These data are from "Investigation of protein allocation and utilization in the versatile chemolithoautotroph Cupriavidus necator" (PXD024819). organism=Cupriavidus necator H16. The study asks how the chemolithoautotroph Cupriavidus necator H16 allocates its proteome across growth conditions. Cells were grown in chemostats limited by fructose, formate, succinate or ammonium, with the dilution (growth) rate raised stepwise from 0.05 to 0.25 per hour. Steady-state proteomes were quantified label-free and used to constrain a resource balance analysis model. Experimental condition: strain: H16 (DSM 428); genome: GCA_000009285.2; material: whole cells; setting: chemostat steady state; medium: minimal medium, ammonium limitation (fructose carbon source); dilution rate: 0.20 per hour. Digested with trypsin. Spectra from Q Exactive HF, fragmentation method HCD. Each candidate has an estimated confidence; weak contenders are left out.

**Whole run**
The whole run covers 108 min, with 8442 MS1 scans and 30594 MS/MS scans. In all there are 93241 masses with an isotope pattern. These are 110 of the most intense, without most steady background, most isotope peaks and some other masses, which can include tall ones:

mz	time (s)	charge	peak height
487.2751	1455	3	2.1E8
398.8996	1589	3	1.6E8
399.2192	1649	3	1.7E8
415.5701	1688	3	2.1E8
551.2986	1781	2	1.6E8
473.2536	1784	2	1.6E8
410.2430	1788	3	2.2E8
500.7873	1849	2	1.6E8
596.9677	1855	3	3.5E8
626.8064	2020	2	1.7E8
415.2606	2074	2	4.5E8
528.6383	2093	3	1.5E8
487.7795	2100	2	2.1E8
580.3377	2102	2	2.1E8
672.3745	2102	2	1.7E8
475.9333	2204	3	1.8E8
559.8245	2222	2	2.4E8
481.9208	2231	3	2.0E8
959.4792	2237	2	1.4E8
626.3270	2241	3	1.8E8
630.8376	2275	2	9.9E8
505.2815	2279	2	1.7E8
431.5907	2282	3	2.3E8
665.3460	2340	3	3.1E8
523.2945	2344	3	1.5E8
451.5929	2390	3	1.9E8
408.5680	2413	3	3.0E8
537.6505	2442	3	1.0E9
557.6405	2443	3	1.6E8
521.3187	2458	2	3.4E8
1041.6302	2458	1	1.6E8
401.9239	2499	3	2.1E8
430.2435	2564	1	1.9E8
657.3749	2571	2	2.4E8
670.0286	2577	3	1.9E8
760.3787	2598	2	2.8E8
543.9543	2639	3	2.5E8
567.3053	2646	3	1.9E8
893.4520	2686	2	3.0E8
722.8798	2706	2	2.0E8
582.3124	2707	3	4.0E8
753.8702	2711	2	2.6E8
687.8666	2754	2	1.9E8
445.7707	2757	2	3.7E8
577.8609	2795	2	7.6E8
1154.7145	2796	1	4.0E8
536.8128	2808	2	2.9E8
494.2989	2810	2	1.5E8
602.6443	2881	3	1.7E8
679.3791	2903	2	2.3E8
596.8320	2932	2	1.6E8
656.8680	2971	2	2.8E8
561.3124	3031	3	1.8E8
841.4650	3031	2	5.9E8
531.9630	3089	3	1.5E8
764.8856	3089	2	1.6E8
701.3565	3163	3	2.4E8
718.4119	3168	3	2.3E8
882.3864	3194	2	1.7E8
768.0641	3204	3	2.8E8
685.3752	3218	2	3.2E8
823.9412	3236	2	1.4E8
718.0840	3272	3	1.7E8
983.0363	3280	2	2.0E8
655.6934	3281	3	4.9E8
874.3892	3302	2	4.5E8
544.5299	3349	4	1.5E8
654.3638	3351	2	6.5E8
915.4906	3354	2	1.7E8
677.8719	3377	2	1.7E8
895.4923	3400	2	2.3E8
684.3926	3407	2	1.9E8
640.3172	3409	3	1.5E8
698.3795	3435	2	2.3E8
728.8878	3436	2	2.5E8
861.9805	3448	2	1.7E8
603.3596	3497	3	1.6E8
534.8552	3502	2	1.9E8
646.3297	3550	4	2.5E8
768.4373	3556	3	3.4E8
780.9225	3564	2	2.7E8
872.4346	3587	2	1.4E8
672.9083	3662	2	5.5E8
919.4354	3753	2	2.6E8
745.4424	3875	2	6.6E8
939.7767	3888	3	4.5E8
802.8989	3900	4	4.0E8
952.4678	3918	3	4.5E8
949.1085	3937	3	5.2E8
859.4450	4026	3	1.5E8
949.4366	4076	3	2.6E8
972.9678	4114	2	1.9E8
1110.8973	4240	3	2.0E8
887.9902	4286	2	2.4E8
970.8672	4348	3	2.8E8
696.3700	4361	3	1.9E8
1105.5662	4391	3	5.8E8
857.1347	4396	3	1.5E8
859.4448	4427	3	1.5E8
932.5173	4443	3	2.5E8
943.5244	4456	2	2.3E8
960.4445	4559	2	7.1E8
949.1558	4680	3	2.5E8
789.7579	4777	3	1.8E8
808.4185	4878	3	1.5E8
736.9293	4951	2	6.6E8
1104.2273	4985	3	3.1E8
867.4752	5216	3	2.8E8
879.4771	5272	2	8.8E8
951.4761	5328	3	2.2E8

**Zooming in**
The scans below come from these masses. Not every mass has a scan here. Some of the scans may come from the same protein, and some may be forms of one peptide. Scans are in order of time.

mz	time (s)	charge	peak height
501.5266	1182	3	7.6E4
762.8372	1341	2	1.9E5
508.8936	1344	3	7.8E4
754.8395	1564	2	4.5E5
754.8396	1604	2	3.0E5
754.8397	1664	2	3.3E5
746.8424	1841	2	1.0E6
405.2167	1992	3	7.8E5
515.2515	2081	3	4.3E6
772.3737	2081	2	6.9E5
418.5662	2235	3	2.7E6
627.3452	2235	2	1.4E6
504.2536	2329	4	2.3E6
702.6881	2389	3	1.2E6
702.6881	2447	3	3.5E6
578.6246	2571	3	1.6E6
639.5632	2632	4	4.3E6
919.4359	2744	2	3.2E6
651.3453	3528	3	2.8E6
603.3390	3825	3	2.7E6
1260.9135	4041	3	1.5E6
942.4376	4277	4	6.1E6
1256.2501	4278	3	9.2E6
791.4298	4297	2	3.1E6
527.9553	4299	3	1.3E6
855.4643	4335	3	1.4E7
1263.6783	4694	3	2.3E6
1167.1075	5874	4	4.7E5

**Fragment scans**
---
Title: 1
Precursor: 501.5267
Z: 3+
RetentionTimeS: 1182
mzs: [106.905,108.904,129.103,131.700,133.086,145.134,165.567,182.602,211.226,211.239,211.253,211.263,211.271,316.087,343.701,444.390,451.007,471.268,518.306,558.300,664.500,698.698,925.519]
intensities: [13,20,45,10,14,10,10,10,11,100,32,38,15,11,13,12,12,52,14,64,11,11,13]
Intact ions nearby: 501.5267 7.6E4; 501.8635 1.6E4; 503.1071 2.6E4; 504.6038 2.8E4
Peak labels: no ion series assigned
What it could be: no peptide assigned

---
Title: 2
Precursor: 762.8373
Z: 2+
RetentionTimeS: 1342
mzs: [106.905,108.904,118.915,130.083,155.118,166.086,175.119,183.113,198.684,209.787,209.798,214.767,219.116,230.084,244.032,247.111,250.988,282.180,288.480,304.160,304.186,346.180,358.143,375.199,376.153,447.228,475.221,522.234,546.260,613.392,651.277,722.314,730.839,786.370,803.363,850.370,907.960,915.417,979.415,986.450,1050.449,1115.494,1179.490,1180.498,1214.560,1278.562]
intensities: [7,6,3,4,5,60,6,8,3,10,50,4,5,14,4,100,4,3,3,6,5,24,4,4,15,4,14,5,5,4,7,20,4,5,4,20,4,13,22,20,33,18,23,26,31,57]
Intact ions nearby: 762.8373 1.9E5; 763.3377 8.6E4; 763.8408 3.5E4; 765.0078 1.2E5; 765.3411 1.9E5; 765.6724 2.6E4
Peak labels: 247.111: b2, 1278.562: y11, 1050.449: y9, 1214.560: y11-64, 1180.498: y10 iso1, 346.180: b3, 1179.490: y10, 979.415: y8, 986.450: y9-64, 850.370: y7, 722.314: y6, 1115.494: y10-64, 376.153: internal M[+15.9949]VE, 475.221: b4, 915.417: y8-64, 183.113: b2-64, 651.277: y5, 175.119: y1, 304.160: y2, 219.116: a2, 546.260: b5, 522.234: y4, 786.370: y7-64, 730.839: prec-64(2+), 375.199: y3, 447.228: a4, 803.363: b7, 358.143: internal M[+15.9949]VE-18, 282.180: b3-64
What it could be:
* VM[+15.9949]VEAEQAEM[+15.9949]AER (firm)
Source protein: Phosphoglucosamine mutase (glmM, Q0K8Y7)

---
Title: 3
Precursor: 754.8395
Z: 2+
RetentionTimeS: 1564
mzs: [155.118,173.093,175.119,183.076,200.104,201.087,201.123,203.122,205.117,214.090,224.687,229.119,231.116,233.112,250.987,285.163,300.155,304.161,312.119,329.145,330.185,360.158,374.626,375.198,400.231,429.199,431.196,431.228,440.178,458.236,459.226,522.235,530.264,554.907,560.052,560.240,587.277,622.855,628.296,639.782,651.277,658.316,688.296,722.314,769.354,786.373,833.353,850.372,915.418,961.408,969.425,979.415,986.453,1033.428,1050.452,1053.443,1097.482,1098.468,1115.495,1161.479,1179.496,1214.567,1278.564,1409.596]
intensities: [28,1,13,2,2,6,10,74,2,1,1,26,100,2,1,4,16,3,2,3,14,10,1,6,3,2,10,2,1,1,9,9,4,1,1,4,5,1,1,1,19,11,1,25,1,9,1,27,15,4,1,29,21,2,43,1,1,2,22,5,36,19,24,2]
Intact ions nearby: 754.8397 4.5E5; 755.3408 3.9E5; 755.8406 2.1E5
Relative to scan 2, this peptide measures about 16.00 Da lighter. The peaks in common include that scan's y4, y5, y6, y7, y8, y9, y10 and y11. Shifted by that mass: that scan's b2 to 231.116, b3 to 330.185, b4 to 459.226, b5 to 530.264.
Peak labels: 231.116: b2, 203.122: a2, 1050.452: y9, 1179.496: y10, 979.415: y8, 850.372: y7, 229.119: internal VE, 722.314: y6, 1278.564: y11, 1115.495: y10-64, 986.453: y9-64, 1214.567: y11-64, 651.277: y5, 300.155: internal VEA, 915.418: y8-64, 330.185: b3, 175.119: y1, 658.316: y6-64, 201.123: internal VE-28, 431.196: internal MVEA, 360.158: internal MVE, 522.235: y4, 459.226: b4, 786.373: y7-64, 201.087: internal EA, 375.198: y3, 1161.479: y10-18, 587.277: y5-64, 530.264: b5, 961.408: y8-18, 329.145: internal AEQ, 304.161: y2, 1033.428: y9-17, 429.199: internal VEAE, 183.076: internal EA-18, 1409.596: y12, 200.104: internal QA, 833.353: y7-17, 769.354: b7-18, 458.236: y4-64, 639.782: y11(2+), 173.093: internal EA-28, 969.425: b9-18
What it could be:
* VMVEAEQAEM[+15.9949]AER (firm)
Source protein: Phosphoglucosamine mutase (glmM, Q0K8Y7)

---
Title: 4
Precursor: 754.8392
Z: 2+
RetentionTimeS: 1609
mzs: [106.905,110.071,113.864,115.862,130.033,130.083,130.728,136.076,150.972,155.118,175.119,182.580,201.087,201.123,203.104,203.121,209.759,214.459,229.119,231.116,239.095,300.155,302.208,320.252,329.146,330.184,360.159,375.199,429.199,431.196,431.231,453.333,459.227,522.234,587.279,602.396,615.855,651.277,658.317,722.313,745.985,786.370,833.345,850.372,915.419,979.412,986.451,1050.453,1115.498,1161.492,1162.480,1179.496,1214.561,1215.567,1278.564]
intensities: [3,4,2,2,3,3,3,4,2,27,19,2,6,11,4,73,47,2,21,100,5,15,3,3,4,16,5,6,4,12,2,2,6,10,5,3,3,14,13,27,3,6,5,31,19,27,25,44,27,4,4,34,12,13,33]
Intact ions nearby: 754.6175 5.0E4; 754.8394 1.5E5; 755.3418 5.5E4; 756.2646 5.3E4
Same precursor as scan 3. Shared peaks include scan 3's y4, y5, y6, y7, y8, y9, y10 and y11.
Peak labels: 231.116: b2, 203.121: a2, 1050.453: y9, 1179.496: y10, 1278.564: y11, 850.372: y7, 722.313: y6, 1115.498: y10-64, 979.412: y8, 986.451: y9-64, 229.119: internal VE, 175.119: y1, 915.419: y8-64, 330.184: b3, 300.155: internal VEA, 651.277: y5, 1215.567: y11-64 iso1, 658.317: y6-64, 431.196: internal MVEA, 1214.561: y11-64, 201.123: internal VE-28, 522.234: y4, 375.199: y3, 201.087: internal EA, 459.227: b4, 786.370: y7-64, 833.345: y7-17, 587.279: y5-64, 360.159: internal MVE, 1161.492: y10-18, 329.146: internal AEQ, 429.199: internal VEAE, 431.231: a4
What it could be:
* VMVEAEQAEM[+15.9949]AER (firm)
Source protein: Phosphoglucosamine mutase (glmM, Q0K8Y7)

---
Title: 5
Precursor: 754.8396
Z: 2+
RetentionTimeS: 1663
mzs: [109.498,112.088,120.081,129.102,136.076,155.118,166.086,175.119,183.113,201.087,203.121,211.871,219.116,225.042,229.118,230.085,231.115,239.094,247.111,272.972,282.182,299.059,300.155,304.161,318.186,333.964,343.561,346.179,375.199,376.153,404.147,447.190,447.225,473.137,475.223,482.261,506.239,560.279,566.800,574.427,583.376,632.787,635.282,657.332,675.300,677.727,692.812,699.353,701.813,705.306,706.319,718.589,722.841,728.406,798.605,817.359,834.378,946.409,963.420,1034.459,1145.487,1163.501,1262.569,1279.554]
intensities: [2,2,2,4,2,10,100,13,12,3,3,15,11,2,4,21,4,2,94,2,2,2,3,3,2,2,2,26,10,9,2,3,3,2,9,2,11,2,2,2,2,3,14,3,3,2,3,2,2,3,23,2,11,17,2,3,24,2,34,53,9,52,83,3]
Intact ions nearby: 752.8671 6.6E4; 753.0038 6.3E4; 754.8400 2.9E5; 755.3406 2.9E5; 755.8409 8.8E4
Same precursor as scan 3, but 2 min later. A modification may sit on another residue here, which would move the fragments between the two sites. Recurring here: that scan's y1, y2 and y3.
Peak labels: 247.111: b2, 1262.569: y11, 1034.459: y9, 1163.501: y10, 963.420: y8, 346.179: b3, 834.378: y7, 706.319: y6, 635.282: y5, 175.119: y1, 183.113: b2-64, 506.239: y4, 722.841: prec-64(2+), 219.116: a2, 375.199: y3, 475.223: b4, 1145.487: y10-18, 376.153: internal M[+15.9949]VE, 229.118: internal VE, 447.190: internal M[+15.9949]VEA, 300.155: internal VEA, 705.306: y12(2+), 447.225: a4, 201.087: internal EA, 675.300: b6, 304.161: y2, 817.359: y7-17, 318.186: a3, 482.261: b5-64, 282.182: b3-64, 112.088: R-17 immonium
What it could be:
* VM[+15.9949]VEAEQAEMAER (firm)
Source protein: Phosphoglucosamine mutase (glmM, Q0K8Y7)

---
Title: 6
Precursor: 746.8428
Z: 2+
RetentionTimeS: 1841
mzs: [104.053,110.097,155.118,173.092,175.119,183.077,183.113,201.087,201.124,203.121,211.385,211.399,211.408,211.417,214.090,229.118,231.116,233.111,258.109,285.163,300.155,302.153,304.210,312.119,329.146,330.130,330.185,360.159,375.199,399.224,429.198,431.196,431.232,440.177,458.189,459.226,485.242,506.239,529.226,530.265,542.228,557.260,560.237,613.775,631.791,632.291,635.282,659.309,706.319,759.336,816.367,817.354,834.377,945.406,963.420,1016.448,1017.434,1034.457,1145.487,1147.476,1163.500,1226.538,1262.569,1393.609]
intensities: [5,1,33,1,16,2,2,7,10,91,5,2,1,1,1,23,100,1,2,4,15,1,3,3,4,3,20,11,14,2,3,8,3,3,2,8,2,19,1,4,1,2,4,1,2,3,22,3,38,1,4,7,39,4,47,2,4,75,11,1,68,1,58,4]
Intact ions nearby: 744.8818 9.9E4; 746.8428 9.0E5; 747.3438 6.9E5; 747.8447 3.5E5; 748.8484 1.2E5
Compared with scan 4, the neutral mass is about 15.99 Da lighter. Recurring here: scan 4's b2, b3, b4, y1 and y3. Shifted by that mass: scan 4's y4 to 506.239, y5 to 635.282, y6 to 706.319, y7 to 834.377, y8 to 963.420.
Peak labels: 231.116: b2, 203.121: a2, 1034.457: y9, 1163.500: y10, 1262.569: y11, 963.420: y8, 834.377: y7, 706.319: y6, 229.118: internal VE, 635.282: y5, 330.185: b3, 506.239: y4, 175.119: y1, 300.155: internal VEA, 375.199: y3, 360.159: internal MVE, 1145.487: y10-18, 201.124: internal VE-28, 431.196: internal MVEA, 459.226: b4, 817.354: y7-17, 201.087: internal EA, 104.053: M immonium, 1393.609: y12, 945.406: y8-18, 1017.434: y9-17, 329.146: internal AEQ, 816.367: y7-18, 530.265: b5, 429.198: internal VEAE, 659.309: b6, 312.119: internal EAE-18, 431.232: a4, 632.291: y11(2+) iso1, 330.130: internal EAE, 458.189: internal EAEQ, 1016.448: y9-18, 258.109: internal EQ, 183.077: internal EA-18, 631.791: y11(2+), 173.092: internal EA-28
What it could be:
* VMVEAEQAEMAER (firm)
Source protein: Phosphoglucosamine mutase (glmM, Q0K8Y7)

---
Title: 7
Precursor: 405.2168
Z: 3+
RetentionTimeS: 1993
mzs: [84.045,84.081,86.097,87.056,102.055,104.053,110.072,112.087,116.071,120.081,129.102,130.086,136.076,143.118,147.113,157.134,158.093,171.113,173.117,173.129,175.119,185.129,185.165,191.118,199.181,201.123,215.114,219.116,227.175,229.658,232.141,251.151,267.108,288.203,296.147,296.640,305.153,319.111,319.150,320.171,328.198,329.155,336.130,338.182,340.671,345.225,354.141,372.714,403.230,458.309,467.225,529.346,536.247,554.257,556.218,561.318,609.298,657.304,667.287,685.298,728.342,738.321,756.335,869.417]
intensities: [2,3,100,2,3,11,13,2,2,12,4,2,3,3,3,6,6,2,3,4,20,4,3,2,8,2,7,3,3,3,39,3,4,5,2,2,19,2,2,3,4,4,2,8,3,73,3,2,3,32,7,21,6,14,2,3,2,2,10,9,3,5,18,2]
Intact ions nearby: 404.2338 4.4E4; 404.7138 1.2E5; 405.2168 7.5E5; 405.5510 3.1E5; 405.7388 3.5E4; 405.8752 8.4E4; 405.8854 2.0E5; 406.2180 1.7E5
Peak labels: 86.097: L/I immonium, 345.225: y3, 232.141: y2, 458.309: y4, 529.346: y5, 175.119: y1, 756.335: b7, 554.257: b5, 110.072: H immonium, 104.053: M immonium, 667.287: b6-18, 685.298: b6, 338.182: b3, 199.181: internal LL-28, 467.225: b4, 215.114: y2-17, 157.134: internal AL-28, 536.247: b5-18, 158.093: y1-17, 738.321: b7-18, 267.108: internal HE, 328.198: y3-17, 173.129: a2, 185.129: internal AL, 173.117: y3(2+), 229.658: y4(2+), 227.175: internal LL, 143.118: internal LG-28, 728.342: a7, 102.055: E immonium, 354.141: internal HES, 251.151: internal LH, 320.171: b3-18, 336.130: internal HES-18, 657.304: a6, 201.123: b2, 171.113: internal LG, 112.087: R-17 immonium, 869.417: b8, 84.045: E-18 immonium
What it could be:
* SLHESMALLGR (firm)
Source protein: Transcriptional regulator (H16_B1722, Q0K0G7)

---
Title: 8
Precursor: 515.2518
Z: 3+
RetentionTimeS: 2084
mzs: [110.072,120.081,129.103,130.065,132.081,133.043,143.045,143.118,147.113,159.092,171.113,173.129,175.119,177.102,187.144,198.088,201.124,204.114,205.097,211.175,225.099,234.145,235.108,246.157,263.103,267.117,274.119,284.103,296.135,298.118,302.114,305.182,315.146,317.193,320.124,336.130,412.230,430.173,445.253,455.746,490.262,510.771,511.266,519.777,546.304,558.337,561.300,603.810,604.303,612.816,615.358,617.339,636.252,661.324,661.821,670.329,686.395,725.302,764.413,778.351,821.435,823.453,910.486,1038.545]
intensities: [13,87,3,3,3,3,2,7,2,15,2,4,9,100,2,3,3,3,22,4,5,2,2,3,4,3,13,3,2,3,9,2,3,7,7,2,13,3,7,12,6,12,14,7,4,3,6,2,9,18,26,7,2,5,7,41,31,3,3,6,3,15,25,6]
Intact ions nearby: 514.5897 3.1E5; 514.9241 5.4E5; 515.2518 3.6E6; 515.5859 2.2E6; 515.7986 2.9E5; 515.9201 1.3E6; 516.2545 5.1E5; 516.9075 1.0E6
Peak labels: 177.102: a2, 120.081: F immonium, 670.329: y12(2+), 686.395: y7, 615.358: y6, 910.486: y9, 205.097: b2, 612.816: y11(2+), 823.453: y8, 159.092: W immonium, 511.266: y10-17(2+), 110.072: H immonium, 412.230: y8(2+), 510.771: y10-18(2+), 455.746: y9(2+), 604.303: y11-17(2+), 302.114: b3-18, 175.119: y1, 445.253: y4, 519.777: y10(2+), 317.193: y3, 661.821: y12-17(2+), 143.118: internal GL-28, 320.124: b3, 1038.545: y10, 661.324: y12-18(2+), 225.099: internal SH, 263.103: internal FD, 558.337: y5, 430.173: internal DWQ, 315.146: internal WQ, 246.157: y2, 296.135: internal SHA, 171.113: internal GL, 235.108: internal FD-28, 603.810: y11-18(2+)
What it could be:
* GFDWQSHAGLQAAR (firm)
Source protein: Phosphoglucosamine mutase (glmM, Q0K8Y7)

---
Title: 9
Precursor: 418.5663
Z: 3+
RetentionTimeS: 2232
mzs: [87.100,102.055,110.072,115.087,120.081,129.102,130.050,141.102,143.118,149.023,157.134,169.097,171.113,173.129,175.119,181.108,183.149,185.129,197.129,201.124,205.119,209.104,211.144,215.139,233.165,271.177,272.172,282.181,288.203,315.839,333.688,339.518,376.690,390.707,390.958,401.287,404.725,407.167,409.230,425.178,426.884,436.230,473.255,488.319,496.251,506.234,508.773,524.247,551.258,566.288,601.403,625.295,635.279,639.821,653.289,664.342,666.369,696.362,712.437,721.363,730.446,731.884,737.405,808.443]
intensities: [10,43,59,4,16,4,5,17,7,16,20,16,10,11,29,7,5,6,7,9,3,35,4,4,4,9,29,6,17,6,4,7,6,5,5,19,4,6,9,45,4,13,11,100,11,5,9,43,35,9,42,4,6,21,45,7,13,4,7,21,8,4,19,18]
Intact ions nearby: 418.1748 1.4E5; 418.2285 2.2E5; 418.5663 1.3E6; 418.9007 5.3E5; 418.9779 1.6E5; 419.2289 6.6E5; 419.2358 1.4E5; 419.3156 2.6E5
Peak labels: 488.319: y4, 110.072: H immonium, 653.289: b6, 425.178: b4, 524.247: b5, 102.055: E immonium, 601.403: y5, 209.104: b2, 175.119: y1, 401.287: y3, 288.203: y2, 496.251: a5, 173.129: internal IS-28, 201.124: internal IS, 271.177: y2-17, 730.446: y6, 712.437: y6-18, 181.108: a2, 635.279: b6-18, 407.167: b4-18, 506.234: b5-18, 625.295: a6
What it could be:
* HATDVEISLLR (firm)
Source protein: Transcriptional regulator (H16_B1722, Q0K0G7)

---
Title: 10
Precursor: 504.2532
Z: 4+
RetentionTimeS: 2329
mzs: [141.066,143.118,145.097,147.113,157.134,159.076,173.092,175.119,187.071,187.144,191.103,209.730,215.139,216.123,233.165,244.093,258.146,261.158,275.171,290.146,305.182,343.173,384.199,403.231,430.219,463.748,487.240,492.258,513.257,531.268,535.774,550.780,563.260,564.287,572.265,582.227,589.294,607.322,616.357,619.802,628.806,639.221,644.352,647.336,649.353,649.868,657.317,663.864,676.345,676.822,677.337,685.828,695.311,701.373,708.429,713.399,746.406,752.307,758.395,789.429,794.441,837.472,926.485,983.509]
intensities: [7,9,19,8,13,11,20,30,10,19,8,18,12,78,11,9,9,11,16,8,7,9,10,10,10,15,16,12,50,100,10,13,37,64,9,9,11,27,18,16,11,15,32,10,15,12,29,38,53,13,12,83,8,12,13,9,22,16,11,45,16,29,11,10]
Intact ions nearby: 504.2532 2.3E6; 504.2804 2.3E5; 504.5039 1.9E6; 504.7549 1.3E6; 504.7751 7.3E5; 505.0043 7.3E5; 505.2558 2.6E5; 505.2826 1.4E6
Peak labels: 531.268: b4, 685.828: y13(2+), 564.287: y10(2+), 676.345: y5, 513.257: b4-18, 789.429: y6, 563.260: y4, 644.352: b5, 175.119: y1, 657.317: y12(2+), 187.144: internal TL-28, 616.357: a5, 619.802: y11-18(2+), 463.748: y7(2+), 676.822: y13-18(2+), 701.373: b6, 492.258: y8(2+), 215.139: internal TL, 758.395: b7, 628.806: y11(2+), 926.485: y7, 159.076: internal GE-28, 403.231: y3, 430.219: b3, 535.774: y9(2+), 187.071: internal GE, 983.509: y8, 244.093: internal GGE, 290.146: y2
What it could be:
* RSWTLGGEGSGHLLC[+57.0215]LDR (firm)
Source protein: Phosphoglucosamine mutase (glmM, Q0K8Y7)

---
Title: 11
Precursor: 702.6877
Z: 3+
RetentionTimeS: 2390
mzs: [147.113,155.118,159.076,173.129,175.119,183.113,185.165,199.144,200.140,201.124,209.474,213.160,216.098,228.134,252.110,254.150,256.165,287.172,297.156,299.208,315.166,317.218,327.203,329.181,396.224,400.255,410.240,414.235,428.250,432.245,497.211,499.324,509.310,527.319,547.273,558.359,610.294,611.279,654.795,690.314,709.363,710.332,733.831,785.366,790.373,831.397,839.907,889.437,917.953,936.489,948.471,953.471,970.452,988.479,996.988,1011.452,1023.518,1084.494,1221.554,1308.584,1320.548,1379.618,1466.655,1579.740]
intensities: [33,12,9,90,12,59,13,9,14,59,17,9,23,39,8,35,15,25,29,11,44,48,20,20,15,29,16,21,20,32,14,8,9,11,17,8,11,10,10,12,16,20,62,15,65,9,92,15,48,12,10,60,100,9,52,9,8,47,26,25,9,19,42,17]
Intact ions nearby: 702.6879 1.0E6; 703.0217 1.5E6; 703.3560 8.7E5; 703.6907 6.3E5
Peak labels: 970.452: y8, 839.907: y15(2+), 173.129: a2, 790.373: y14(2+), 733.831: y13(2+), 953.471: y18(2+), 183.113: b2-18, 201.124: b2, 996.988: y19(2+), 917.953: y17(2+), 317.218: y3, 1084.494: y9, 315.166: internal SAGV, 1466.655: y13, 228.134: internal AGV, 254.150: b3-18, 147.113: y1, 432.245: y4, 400.255: a5, 1221.554: y10, 1308.584: y11, 216.098: internal SAG, 414.235: y4-18, 329.181: b4, 327.203: internal AGVV, 710.332: y6, 428.250: b5, 1379.618: y12, 547.273: y5, 1579.740: y14, 410.240: b5-18, 889.437: y16(2+), 256.165: internal GVV, 185.165: internal VI-28, 690.314: y12(2+), 299.208: y3-18, 527.319: b6, 654.795: y11(2+), 611.279: y10(2+), 213.160: internal VI, 988.479: y19-17(2+), 159.076: internal SA, 831.397: y15-17(2+), 199.144: internal VV, 509.310: b6-18, 499.324: a6, 252.110: internal HN
What it could be:
* LSAGVVISASHNPYYDN[+0.9840]GIK (firm)
Source protein: Phosphoglucosamine mutase (glmM, Q0K8Y7)

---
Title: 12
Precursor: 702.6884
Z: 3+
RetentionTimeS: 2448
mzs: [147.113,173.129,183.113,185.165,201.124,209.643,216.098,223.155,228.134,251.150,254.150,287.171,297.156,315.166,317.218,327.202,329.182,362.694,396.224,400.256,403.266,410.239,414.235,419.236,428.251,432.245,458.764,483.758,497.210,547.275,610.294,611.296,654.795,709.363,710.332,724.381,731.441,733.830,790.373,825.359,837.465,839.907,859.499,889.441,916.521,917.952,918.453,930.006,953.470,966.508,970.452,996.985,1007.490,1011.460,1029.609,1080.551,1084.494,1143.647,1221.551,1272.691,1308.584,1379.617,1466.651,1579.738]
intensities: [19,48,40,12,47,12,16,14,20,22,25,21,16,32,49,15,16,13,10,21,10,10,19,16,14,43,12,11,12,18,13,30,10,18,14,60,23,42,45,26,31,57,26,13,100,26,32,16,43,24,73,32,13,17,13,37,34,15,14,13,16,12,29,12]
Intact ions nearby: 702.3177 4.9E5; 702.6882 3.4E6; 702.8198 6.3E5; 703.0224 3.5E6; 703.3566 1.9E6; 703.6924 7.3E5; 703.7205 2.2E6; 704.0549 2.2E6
Same precursor as scan 11. Recurring here: that scan's y13(2+), y14, y14(2+), y15(2+), y16(2+), y17(2+), y18(2+) and y19(2+).
Peak labels: 970.452: y8, 839.907: y15(2+), 317.218: y3, 173.129: a2, 201.124: b2, 790.373: y14(2+), 953.470: y18(2+), 432.245: y4, 733.830: y13(2+), 183.113: b2-18, 1084.494: y9, 918.453: y17(2+) iso1, 315.166: internal SAGV, 996.985: y19(2+), 1466.651: y13, 917.952: y17(2+), 254.150: b3-18, 400.256: a5, 228.134: internal AGV, 147.113: y1, 414.235: y4-18, 547.275: y5, 216.098: internal SAG, 1308.584: y11, 329.182: b4, 327.202: internal AGVV, 428.251: b5, 1221.551: y10, 710.332: y6, 889.441: y16(2+), 1379.617: y12, 1579.738: y14, 654.795: y11(2+), 410.239: b5-18
What it could be:
* LSAGVVISASHNPYYDN[+0.9840]GIK (firm)
Source protein: Phosphoglucosamine mutase (glmM, Q0K8Y7)

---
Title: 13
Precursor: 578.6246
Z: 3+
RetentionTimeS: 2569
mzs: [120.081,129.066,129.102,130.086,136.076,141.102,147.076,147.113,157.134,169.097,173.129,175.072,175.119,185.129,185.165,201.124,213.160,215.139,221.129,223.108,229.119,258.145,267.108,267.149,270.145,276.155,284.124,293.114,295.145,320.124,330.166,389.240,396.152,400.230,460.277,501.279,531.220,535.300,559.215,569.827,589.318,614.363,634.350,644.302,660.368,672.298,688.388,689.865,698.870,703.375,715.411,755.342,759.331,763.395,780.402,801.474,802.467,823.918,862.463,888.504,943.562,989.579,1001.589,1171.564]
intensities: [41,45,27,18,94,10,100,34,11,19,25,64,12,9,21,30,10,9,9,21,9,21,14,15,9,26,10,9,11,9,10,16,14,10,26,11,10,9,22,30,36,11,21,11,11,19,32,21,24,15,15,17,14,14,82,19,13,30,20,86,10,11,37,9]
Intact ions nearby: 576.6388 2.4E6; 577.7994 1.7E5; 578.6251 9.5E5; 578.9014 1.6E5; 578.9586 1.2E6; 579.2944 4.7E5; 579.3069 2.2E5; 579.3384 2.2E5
Peak labels: 147.076: a2, 136.076: Y immonium, 888.504: y8, 780.402: y13(2+), 175.072: b2, 1001.589: y9, 589.318: y5, 147.113: y1, 688.388: y6, 201.124: internal IS, 823.918: y14(2+), 569.827: y10(2+), 129.102: y1-18, 460.277: y4, 276.155: y2, 173.129: internal IS-28, 698.870: y12(2+), 559.215: internal YEEH, 634.350: y11(2+), 689.865: y12-18(2+), 185.165: internal LV-28, 258.145: y2-18, 801.474: y7, 130.086: y1-17, 389.240: y3, 267.108: internal EH, 396.152: internal EEH, 157.134: internal AL-28, 213.160: internal LV, 320.124: b3-18, 293.114: internal YE, 229.119: internal VE, 185.129: internal AL
What it could be:
* SSYEEHISLVEALEK (firm)
Source protein: Transcriptional regulator (H16_B1722, Q0K0G7)

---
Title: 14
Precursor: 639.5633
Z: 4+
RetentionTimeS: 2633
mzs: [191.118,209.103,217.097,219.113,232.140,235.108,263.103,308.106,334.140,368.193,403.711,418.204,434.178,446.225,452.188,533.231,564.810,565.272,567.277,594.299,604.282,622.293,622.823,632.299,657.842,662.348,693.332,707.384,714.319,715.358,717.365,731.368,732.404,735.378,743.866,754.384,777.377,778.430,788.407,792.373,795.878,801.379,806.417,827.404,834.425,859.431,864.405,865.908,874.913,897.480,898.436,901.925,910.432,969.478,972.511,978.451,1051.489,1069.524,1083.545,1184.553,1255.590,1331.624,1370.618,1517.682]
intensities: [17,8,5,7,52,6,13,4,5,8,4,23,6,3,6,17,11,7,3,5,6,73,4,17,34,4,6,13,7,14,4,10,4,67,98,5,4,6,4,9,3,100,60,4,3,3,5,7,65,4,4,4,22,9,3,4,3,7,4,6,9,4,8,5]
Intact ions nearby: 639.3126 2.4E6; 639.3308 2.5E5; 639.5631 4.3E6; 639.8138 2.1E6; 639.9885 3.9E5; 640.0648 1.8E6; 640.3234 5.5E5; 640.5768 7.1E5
Peak labels: 801.379: y15(2+), 743.866: y14(2+), 622.293: b7, 735.378: b8, 874.913: y16(2+), 806.417: b9, 232.140: y2, 657.842: y12(2+), 418.204: y4, 910.432: y17(2+), 533.231: y5, 632.299: y6, 191.118: internal AF-28, 715.358: y13(2+), 707.384: a8, 263.103: internal FD, 564.810: y10(2+), 731.368: y7, 792.373: y15-18(2+), 209.103: b2, 368.193: b8(2+), 865.908: y16-18(2+), 565.272: b6, 219.113: internal AF, 235.108: internal FD-28, 434.178: b5-18, 452.188: b5, 604.282: b7-18, 334.140: internal AFD, 594.299: a7, 403.711: b9(2+), 901.925: y17-17(2+), 717.365: b8-18, 788.407: b9-18, 972.511: y9, 859.431: y8
What it could be:
* AHGADLGLAFDGDADRLQVVDADGR with an M+1 precursor (firm)
Source protein: Phosphoglucosamine mutase (glmM, Q0K8Y7)

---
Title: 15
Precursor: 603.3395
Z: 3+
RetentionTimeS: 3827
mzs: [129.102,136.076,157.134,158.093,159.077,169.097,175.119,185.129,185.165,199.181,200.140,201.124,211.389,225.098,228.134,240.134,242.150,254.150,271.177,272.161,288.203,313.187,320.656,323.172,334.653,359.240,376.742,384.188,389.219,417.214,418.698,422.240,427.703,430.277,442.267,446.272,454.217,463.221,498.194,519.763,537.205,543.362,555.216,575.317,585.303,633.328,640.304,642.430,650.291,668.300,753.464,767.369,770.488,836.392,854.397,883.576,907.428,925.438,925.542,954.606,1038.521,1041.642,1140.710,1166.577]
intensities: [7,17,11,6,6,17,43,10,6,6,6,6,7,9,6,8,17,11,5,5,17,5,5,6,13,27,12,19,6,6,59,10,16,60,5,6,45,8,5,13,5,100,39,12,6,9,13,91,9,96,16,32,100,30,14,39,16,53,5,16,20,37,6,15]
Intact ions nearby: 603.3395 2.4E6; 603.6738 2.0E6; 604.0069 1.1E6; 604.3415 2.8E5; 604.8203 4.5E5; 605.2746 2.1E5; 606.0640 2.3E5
Peak labels: 770.488: y7, 543.362: y5, 668.300: b7, 642.430: y6, 430.277: y4, 418.698: b9-18(2+), 925.438: b10, 454.217: b10-18(2+), 175.119: y1, 555.216: b6, 883.576: y8, 1041.642: y10, 767.369: b8, 836.392: b9-18, 359.240: y3, 1038.521: b11, 384.188: b8(2+), 288.203: y2, 242.150: internal LQ, 427.703: b9(2+), 907.428: b10-18, 753.464: y7-17, 954.606: y9, 1166.577: b12, 854.397: b9, 519.763: b11(2+), 640.304: a7, 334.653: b7(2+), 254.150: internal SAL-18, 157.134: internal AL-28, 185.129: internal AL, 650.291: b7-18, 633.328: b13(2+), 225.098: b2, 463.221: b10(2+), 228.134: internal QV, 158.093: y1-17, 200.140: internal QV-28, 159.077: internal TG, 1140.710: y11, 498.194: b5, 271.177: y2-17, 313.187: internal ALQ, 272.161: internal SAL, 537.205: b6-18
What it could be:
* HSTGDGIVSALQVLAALR (firm)
Source protein: Phosphoglucosamine mutase (glmM, Q0K8Y7)

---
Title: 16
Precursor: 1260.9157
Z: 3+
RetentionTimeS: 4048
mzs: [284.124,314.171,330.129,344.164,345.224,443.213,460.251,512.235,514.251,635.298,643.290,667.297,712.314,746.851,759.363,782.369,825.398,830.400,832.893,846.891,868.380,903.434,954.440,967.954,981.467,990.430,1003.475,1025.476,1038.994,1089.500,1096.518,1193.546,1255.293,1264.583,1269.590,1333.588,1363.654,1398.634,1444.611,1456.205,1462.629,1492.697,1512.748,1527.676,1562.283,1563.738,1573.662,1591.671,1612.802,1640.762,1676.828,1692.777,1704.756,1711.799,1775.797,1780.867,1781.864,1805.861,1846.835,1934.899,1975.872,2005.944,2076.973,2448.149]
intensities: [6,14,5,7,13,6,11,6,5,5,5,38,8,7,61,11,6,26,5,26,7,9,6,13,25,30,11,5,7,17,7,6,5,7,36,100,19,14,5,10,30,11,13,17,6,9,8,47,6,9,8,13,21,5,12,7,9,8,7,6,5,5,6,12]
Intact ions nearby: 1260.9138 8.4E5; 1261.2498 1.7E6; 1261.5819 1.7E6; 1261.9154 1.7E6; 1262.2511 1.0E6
Peak labels: 1333.588: y12, 759.363: y7, 1591.671: y14, 667.297: y12(2+), 1269.590: y12-64, 990.430: y9, 1462.629: y13, 830.400: y8, 846.891: b16(2+), 981.467: b9, 1704.756: y15, 1363.654: b13, 1527.676: y14-64, 1089.500: y10, 1398.634: y13-64, 314.171: internal AEI, 345.224: y3, 967.954: b18(2+), 1692.777: b16, 1775.797: y16, 2448.149: b23, 1003.475: b19(2+), 1492.697: b14, 460.251: y4, 782.369: b15(2+), 1563.738: b15, 903.434: b17(2+), 1640.762: y15-64, 1805.861: b17, 1573.662: y14-18, 344.164: internal PM[+15.9949]V, 746.851: b14(2+), 868.380: b8, 1846.835: y17, 1038.994: b20(2+), 1264.583: b12, 284.124: internal PDA, 1934.899: b18, 2076.973: b20, 443.213: internal EAEI, 512.235: internal PDAVE, 1193.546: b11, 1975.872: y18, 1444.611: y13-18, 1711.799: y16-64, 330.129: internal EAE, 635.298: y12-64(2+), 2005.944: b19
What it could be:
* FFSADGDKLPDAVEAEIEAAIEEPM[+15.9949]VC[+57.0215]APSDDLGR (firm)
Source protein: Phosphoglucosamine mutase (glmM, Q0K8Y7)

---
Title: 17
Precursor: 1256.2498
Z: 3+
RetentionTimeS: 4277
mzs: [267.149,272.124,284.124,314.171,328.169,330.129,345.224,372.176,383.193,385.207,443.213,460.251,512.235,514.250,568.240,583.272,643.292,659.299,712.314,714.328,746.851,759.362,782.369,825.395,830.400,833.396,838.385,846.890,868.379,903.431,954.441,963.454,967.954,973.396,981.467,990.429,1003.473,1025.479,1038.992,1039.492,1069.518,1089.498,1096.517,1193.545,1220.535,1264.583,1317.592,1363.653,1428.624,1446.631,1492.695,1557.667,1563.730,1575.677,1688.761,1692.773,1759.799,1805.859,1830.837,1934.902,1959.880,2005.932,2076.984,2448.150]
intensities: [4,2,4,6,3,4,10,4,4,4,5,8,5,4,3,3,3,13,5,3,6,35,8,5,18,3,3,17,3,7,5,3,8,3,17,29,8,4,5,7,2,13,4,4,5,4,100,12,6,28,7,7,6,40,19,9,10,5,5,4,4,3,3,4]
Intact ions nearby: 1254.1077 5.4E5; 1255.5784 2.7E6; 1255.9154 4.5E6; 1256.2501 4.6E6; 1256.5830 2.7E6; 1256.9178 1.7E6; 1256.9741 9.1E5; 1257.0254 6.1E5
Peak labels: 1317.592: y12, 1575.677: y14, 759.362: y7, 990.429: y9, 1446.631: y13, 1688.761: y15, 830.400: y8, 846.890: b16(2+), 981.467: b9, 659.299: y12(2+), 1089.498: y10, 1363.653: b13, 1759.799: y16, 345.224: y3, 1692.773: b16, 967.954: b18(2+), 460.251: y4, 1003.473: b19(2+), 782.369: b15(2+), 1492.695: b14, 903.431: b17(2+), 1039.492: b20(2+) iso1, 1557.667: y14-18, 314.171: internal AEI, 1563.730: b15, 1428.624: y13-18, 746.851: b14(2+), 1830.837: y17, 1805.859: b17, 443.213: internal EAEI, 1220.535: y11, 1038.992: b20(2+), 512.235: internal PDAVE, 284.124: internal PDA, 1264.583: b12, 330.129: internal EAE, 1959.880: y18, 2448.150: b23, 383.193: internal PDAV, 372.176: internal EIE, 1934.902: b18, 1193.545: b11, 267.149: a2, 385.207: internal IEAA, 868.379: b8, 568.240: b5, 328.169: internal PMV, 963.454: b9-18, 2076.984: b20, 838.385: b16-17(2+), 583.272: internal PDAVEA, 973.396: y9-17, 2005.932: b19, 272.124: internal EAA
What it could be:
* FFSADGDKLPDAVEAEIEAAIEEPMVC[+57.0215]APSDDLGR with an M+2 precursor (firm)
Source protein: Phosphoglucosamine mutase (glmM, Q0K8Y7)

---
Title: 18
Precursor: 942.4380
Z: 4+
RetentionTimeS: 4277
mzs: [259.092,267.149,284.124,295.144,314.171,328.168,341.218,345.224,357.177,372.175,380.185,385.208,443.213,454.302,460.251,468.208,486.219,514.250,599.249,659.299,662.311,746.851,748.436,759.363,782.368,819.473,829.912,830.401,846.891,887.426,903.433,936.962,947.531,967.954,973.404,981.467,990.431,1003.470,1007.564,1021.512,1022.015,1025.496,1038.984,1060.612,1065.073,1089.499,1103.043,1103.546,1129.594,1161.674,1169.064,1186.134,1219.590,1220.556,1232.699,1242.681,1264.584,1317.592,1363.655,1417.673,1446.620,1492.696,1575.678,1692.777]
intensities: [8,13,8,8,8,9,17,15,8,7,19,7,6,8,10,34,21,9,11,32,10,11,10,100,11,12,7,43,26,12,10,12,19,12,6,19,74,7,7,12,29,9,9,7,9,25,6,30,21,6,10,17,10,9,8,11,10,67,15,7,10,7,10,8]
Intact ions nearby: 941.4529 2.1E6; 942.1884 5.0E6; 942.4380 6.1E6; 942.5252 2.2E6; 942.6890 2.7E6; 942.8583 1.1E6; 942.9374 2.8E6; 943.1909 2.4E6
Peak labels: 759.363: y7, 990.431: y9, 1317.592: y12, 830.401: y8, 659.299: y12(2+), 846.891: b16(2+), 1089.499: y10, 380.185: y7(2+), 981.467: b9, 1363.655: b13, 345.224: y3, 267.149: a2, 967.954: b18(2+), 782.368: b15(2+), 746.851: b14(2+), 1264.584: b12, 460.251: y4, 662.311: y6, 1575.678: y14, 903.433: b17(2+), 1038.984: b20(2+), 328.168: internal PMV, 284.124: internal PDA, 259.092: internal EE, 314.171: internal AEI, 295.144: b2, 1692.777: b16, 1003.470: b19(2+), 1492.696: b14, 372.175: internal EIE, 385.208: internal IEAA, 973.404: y9-17, 443.213: internal EAEI
What it could be:
* FFSADGDKLPDAVEAEIEAAIEEPMVC[+57.0215]APSDDLGR with an M+2 precursor (firm)
Source protein: Phosphoglucosamine mutase (glmM, Q0K8Y7)

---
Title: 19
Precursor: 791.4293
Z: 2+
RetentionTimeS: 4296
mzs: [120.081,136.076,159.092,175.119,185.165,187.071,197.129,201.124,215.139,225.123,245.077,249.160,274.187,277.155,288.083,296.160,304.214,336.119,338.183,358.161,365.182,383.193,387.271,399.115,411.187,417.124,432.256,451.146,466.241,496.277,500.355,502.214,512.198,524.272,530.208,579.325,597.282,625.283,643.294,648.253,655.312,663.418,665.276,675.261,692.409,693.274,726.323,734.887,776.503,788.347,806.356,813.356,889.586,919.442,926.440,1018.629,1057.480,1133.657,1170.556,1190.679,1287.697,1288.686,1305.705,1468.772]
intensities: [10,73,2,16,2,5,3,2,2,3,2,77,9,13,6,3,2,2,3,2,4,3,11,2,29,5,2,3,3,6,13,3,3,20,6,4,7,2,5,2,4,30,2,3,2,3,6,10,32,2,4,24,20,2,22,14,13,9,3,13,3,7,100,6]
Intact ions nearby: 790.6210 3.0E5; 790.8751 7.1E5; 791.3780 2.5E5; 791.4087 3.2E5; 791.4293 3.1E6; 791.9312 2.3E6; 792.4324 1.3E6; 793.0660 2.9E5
Peak labels: 1305.705: y11, 249.160: a2, 136.076: Y immonium, 776.503: y6, 663.418: y5, 889.586: y7, 175.119: y1, 1018.629: y8, 500.355: y4, 1190.679: y10, 277.155: b2, 387.271: y3, 734.887: y12(2+), 1133.657: y9, 274.187: y2, 1288.686: y11-17, 288.083: internal N[+0.9840]GD, 1468.772: y12, 417.124: internal N[+0.9840]GDE, 806.356: b7, 451.146: internal YN[+0.9840]GD, 1287.697: y11-18, 675.261: b6-18, 693.274: b6, 919.442: b8, 358.161: internal DEL, 336.119: internal YN[+0.9840]G, 788.347: b7-18, 245.077: internal DE, 665.276: a6
What it could be:
* LYN[+0.9840]GDELLYLIVR (firm)
Source protein: Phosphoglucosamine mutase (glmM, Q0K8Y7)

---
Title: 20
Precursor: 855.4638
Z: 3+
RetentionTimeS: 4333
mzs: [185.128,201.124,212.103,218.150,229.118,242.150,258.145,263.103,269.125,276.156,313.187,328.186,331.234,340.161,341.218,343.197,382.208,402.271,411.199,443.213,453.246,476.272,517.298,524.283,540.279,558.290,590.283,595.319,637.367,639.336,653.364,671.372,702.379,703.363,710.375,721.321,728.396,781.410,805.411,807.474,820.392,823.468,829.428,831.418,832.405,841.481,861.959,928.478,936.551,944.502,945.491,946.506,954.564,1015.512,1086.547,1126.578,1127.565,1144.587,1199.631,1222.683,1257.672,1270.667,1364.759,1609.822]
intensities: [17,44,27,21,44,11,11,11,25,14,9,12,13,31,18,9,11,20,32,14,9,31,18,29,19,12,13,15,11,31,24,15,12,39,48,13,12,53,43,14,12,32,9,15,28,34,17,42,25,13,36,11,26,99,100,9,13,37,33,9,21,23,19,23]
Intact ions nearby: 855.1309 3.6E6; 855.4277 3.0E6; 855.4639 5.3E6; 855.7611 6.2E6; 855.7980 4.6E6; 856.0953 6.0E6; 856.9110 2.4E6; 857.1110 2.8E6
Peak labels: 1086.547: y10, 1015.512: y9, 781.410: y7, 710.375: y6, 201.124: internal SL, 805.411: y17(2+), 928.478: y8, 841.481: b10, 1199.631: y11, 823.468: b10-18, 411.199: internal PGGGAA, 639.336: y5, 340.161: internal PGGGA, 476.272: y4, 212.103: b3-18, 954.564: b11, 936.551: b11-18, 269.125: internal PGGG, 653.364: b8-18, 1609.822: y17, 1270.667: y12, 1364.759: b17, 540.279: b7-18, 185.128: internal AL, 861.959: y18(2+), 671.372: b8, 276.156: y2, 558.290: b7, 728.396: b9, 258.145: y2-18, 382.208: b5-18, 242.150: internal ALG, 1222.683: b15, 343.197: b4, 313.187: internal GAAL
What it could be:
* GTALGSALGILPGGGAALASFAAYSLEK with an M+1 precursor (firm)
Source protein: Conserved hypothetical membrane protein (H16_B2053, Q0JZI9)

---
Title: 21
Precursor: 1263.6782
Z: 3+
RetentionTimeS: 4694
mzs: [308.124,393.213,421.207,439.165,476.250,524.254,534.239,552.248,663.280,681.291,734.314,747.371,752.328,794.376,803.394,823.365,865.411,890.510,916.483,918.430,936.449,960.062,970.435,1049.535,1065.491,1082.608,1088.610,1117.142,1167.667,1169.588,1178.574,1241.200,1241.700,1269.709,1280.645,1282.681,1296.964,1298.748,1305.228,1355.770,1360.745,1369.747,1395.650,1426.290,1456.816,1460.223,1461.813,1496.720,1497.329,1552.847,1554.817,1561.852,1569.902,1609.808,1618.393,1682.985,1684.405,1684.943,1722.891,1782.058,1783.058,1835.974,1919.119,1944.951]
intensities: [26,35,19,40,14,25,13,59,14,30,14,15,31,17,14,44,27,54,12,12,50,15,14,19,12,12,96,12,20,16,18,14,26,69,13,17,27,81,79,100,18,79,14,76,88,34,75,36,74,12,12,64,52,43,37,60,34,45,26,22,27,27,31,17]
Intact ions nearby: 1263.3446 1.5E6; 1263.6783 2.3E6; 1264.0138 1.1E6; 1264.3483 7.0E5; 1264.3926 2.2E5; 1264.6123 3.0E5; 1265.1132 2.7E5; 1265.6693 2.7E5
Peak labels: 1355.770: y13, 1088.610: y10, 1456.816: y14, 1298.748: y12, 1305.228: y26(2+), 1369.747: y27(2+), 1426.290: y28(2+), 1461.813: y29(2+), 1497.329: y30(2+), 1269.709: y25(2+), 1561.852: y31(2+), 1682.985: y16, 552.248: b5, 890.510: y8, 1569.902: y15, 936.449: b9, 439.165: internal SGYM, 1618.393: y32(2+), 393.213: a4, 1919.119: y18, 1783.058: y17 iso1, 865.411: b8, 1241.700: y24(2+) iso1, 308.124: internal SGY, 524.254: a5, 1782.058: y17, 1167.667: y23(2+), 1049.535: b10, 421.207: b4, 1178.574: b11, 1360.745: y27-18(2+), 794.376: b7, 960.062: y18(2+), 1241.200: y24(2+), 534.239: b5-18, 1117.142: y22(2+)
What it could be:
* ISGYMLEAALEAGFTSAGVHVLLTGPLPTPGIAYLTR with an M+2 precursor (firm)
Source protein: Phosphoglucosamine mutase (glmM, Q0K8Y7)

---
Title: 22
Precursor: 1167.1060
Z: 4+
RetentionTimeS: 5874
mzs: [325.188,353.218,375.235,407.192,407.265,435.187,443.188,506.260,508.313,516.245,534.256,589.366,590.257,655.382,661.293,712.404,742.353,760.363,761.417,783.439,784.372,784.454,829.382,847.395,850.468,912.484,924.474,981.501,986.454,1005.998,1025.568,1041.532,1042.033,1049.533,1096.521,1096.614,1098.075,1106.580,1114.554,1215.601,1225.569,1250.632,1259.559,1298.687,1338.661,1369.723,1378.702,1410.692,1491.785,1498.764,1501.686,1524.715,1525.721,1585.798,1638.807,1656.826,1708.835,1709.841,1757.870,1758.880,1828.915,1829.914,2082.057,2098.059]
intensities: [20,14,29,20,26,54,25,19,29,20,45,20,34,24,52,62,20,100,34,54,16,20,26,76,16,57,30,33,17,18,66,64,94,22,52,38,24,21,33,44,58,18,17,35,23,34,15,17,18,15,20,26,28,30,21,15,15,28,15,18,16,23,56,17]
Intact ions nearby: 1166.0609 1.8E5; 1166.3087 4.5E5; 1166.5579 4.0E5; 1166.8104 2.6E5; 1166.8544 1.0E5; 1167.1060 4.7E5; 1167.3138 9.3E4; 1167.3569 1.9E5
Peak labels: no ion series assigned
What it could be: not identified

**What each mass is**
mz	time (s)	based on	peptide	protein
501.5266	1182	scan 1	unknown	-
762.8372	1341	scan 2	VM[+15.9949]VEAEQAEM[+15.9949]AER	glmM
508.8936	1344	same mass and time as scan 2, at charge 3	VM[+15.9949]VEAEQAEM[+15.9949]AER	glmM
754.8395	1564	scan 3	VMVEAEQAEM[+15.9949]AER	glmM
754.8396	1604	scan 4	VMVEAEQAEM[+15.9949]AER	glmM
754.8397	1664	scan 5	VM[+15.9949]VEAEQAEMAER	glmM
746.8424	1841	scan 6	VMVEAEQAEMAER	glmM
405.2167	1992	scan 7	SLHESMALLGR	Transcriptional regulator (Q0K0G7)
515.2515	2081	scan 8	GFDWQSHAGLQAAR	glmM
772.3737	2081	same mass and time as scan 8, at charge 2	GFDWQSHAGLQAAR	glmM
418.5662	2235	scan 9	HATDVEISLLR	Transcriptional regulator (Q0K0G7)
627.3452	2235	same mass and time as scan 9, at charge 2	HATDVEISLLR	Transcriptional regulator (Q0K0G7)
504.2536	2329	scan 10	RSWTLGGEGSGHLLC[+57.0215]LDR	glmM
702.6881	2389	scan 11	LSAGVVISASHNPYYDN[+0.9840]GIK	glmM
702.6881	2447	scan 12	LSAGVVISASHNPYYDN[+0.9840]GIK	glmM
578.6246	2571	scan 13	SSYEEHISLVEALEK	Transcriptional regulator (Q0K0G7)
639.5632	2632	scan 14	AHGADLGLAFDGDADRLQVVDADGR with an M+1 precursor	glmM
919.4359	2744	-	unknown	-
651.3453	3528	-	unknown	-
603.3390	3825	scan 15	HSTGDGIVSALQVLAALR	glmM
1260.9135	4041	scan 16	FFSADGDKLPDAVEAEIEAAIEEPM[+15.9949]VC[+57.0215]APSDDLGR	glmM
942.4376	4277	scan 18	FFSADGDKLPDAVEAEIEAAIEEPMVC[+57.0215]APSDDLGR with an M+2 precursor	glmM
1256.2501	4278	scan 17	FFSADGDKLPDAVEAEIEAAIEEPMVC[+57.0215]APSDDLGR with an M+2 precursor	glmM
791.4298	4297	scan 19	LYN[+0.9840]GDELLYLIVR	glmM
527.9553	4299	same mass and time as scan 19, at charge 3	LYN[+0.9840]GDELLYLIVR	glmM
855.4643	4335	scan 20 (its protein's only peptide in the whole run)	GTALGSALGILPGGGAALASFAAYSLEK with an M+1 precursor	Conserved hypothetical membrane protein (Q0JZI9) (rests on one peptide)
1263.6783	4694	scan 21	ISGYMLEAALEAGFTSAGVHVLLTGPLPTPGIAYLTR with an M+2 precursor	glmM
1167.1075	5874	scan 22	unknown	-

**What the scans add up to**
- Scans 2, 3, 4, 5, 6, 8, 10, 11, 12, 14, 15, 16, 17, 18, 19 and 21: 9 peptides of Phosphoglucosamine mutase (glmM, Q0K8Y7). These scans cover residues 57-93, 97-151, 235-272, 322-357, 385-398 and 424-436 of its 447 residues.
- Scans 7, 9 and 13: 3 peptides of Transcriptional regulator (H16_B1722, Q0K0G7). These scans cover residues 111-121, 163-173 and 184-198 of its 230 residues.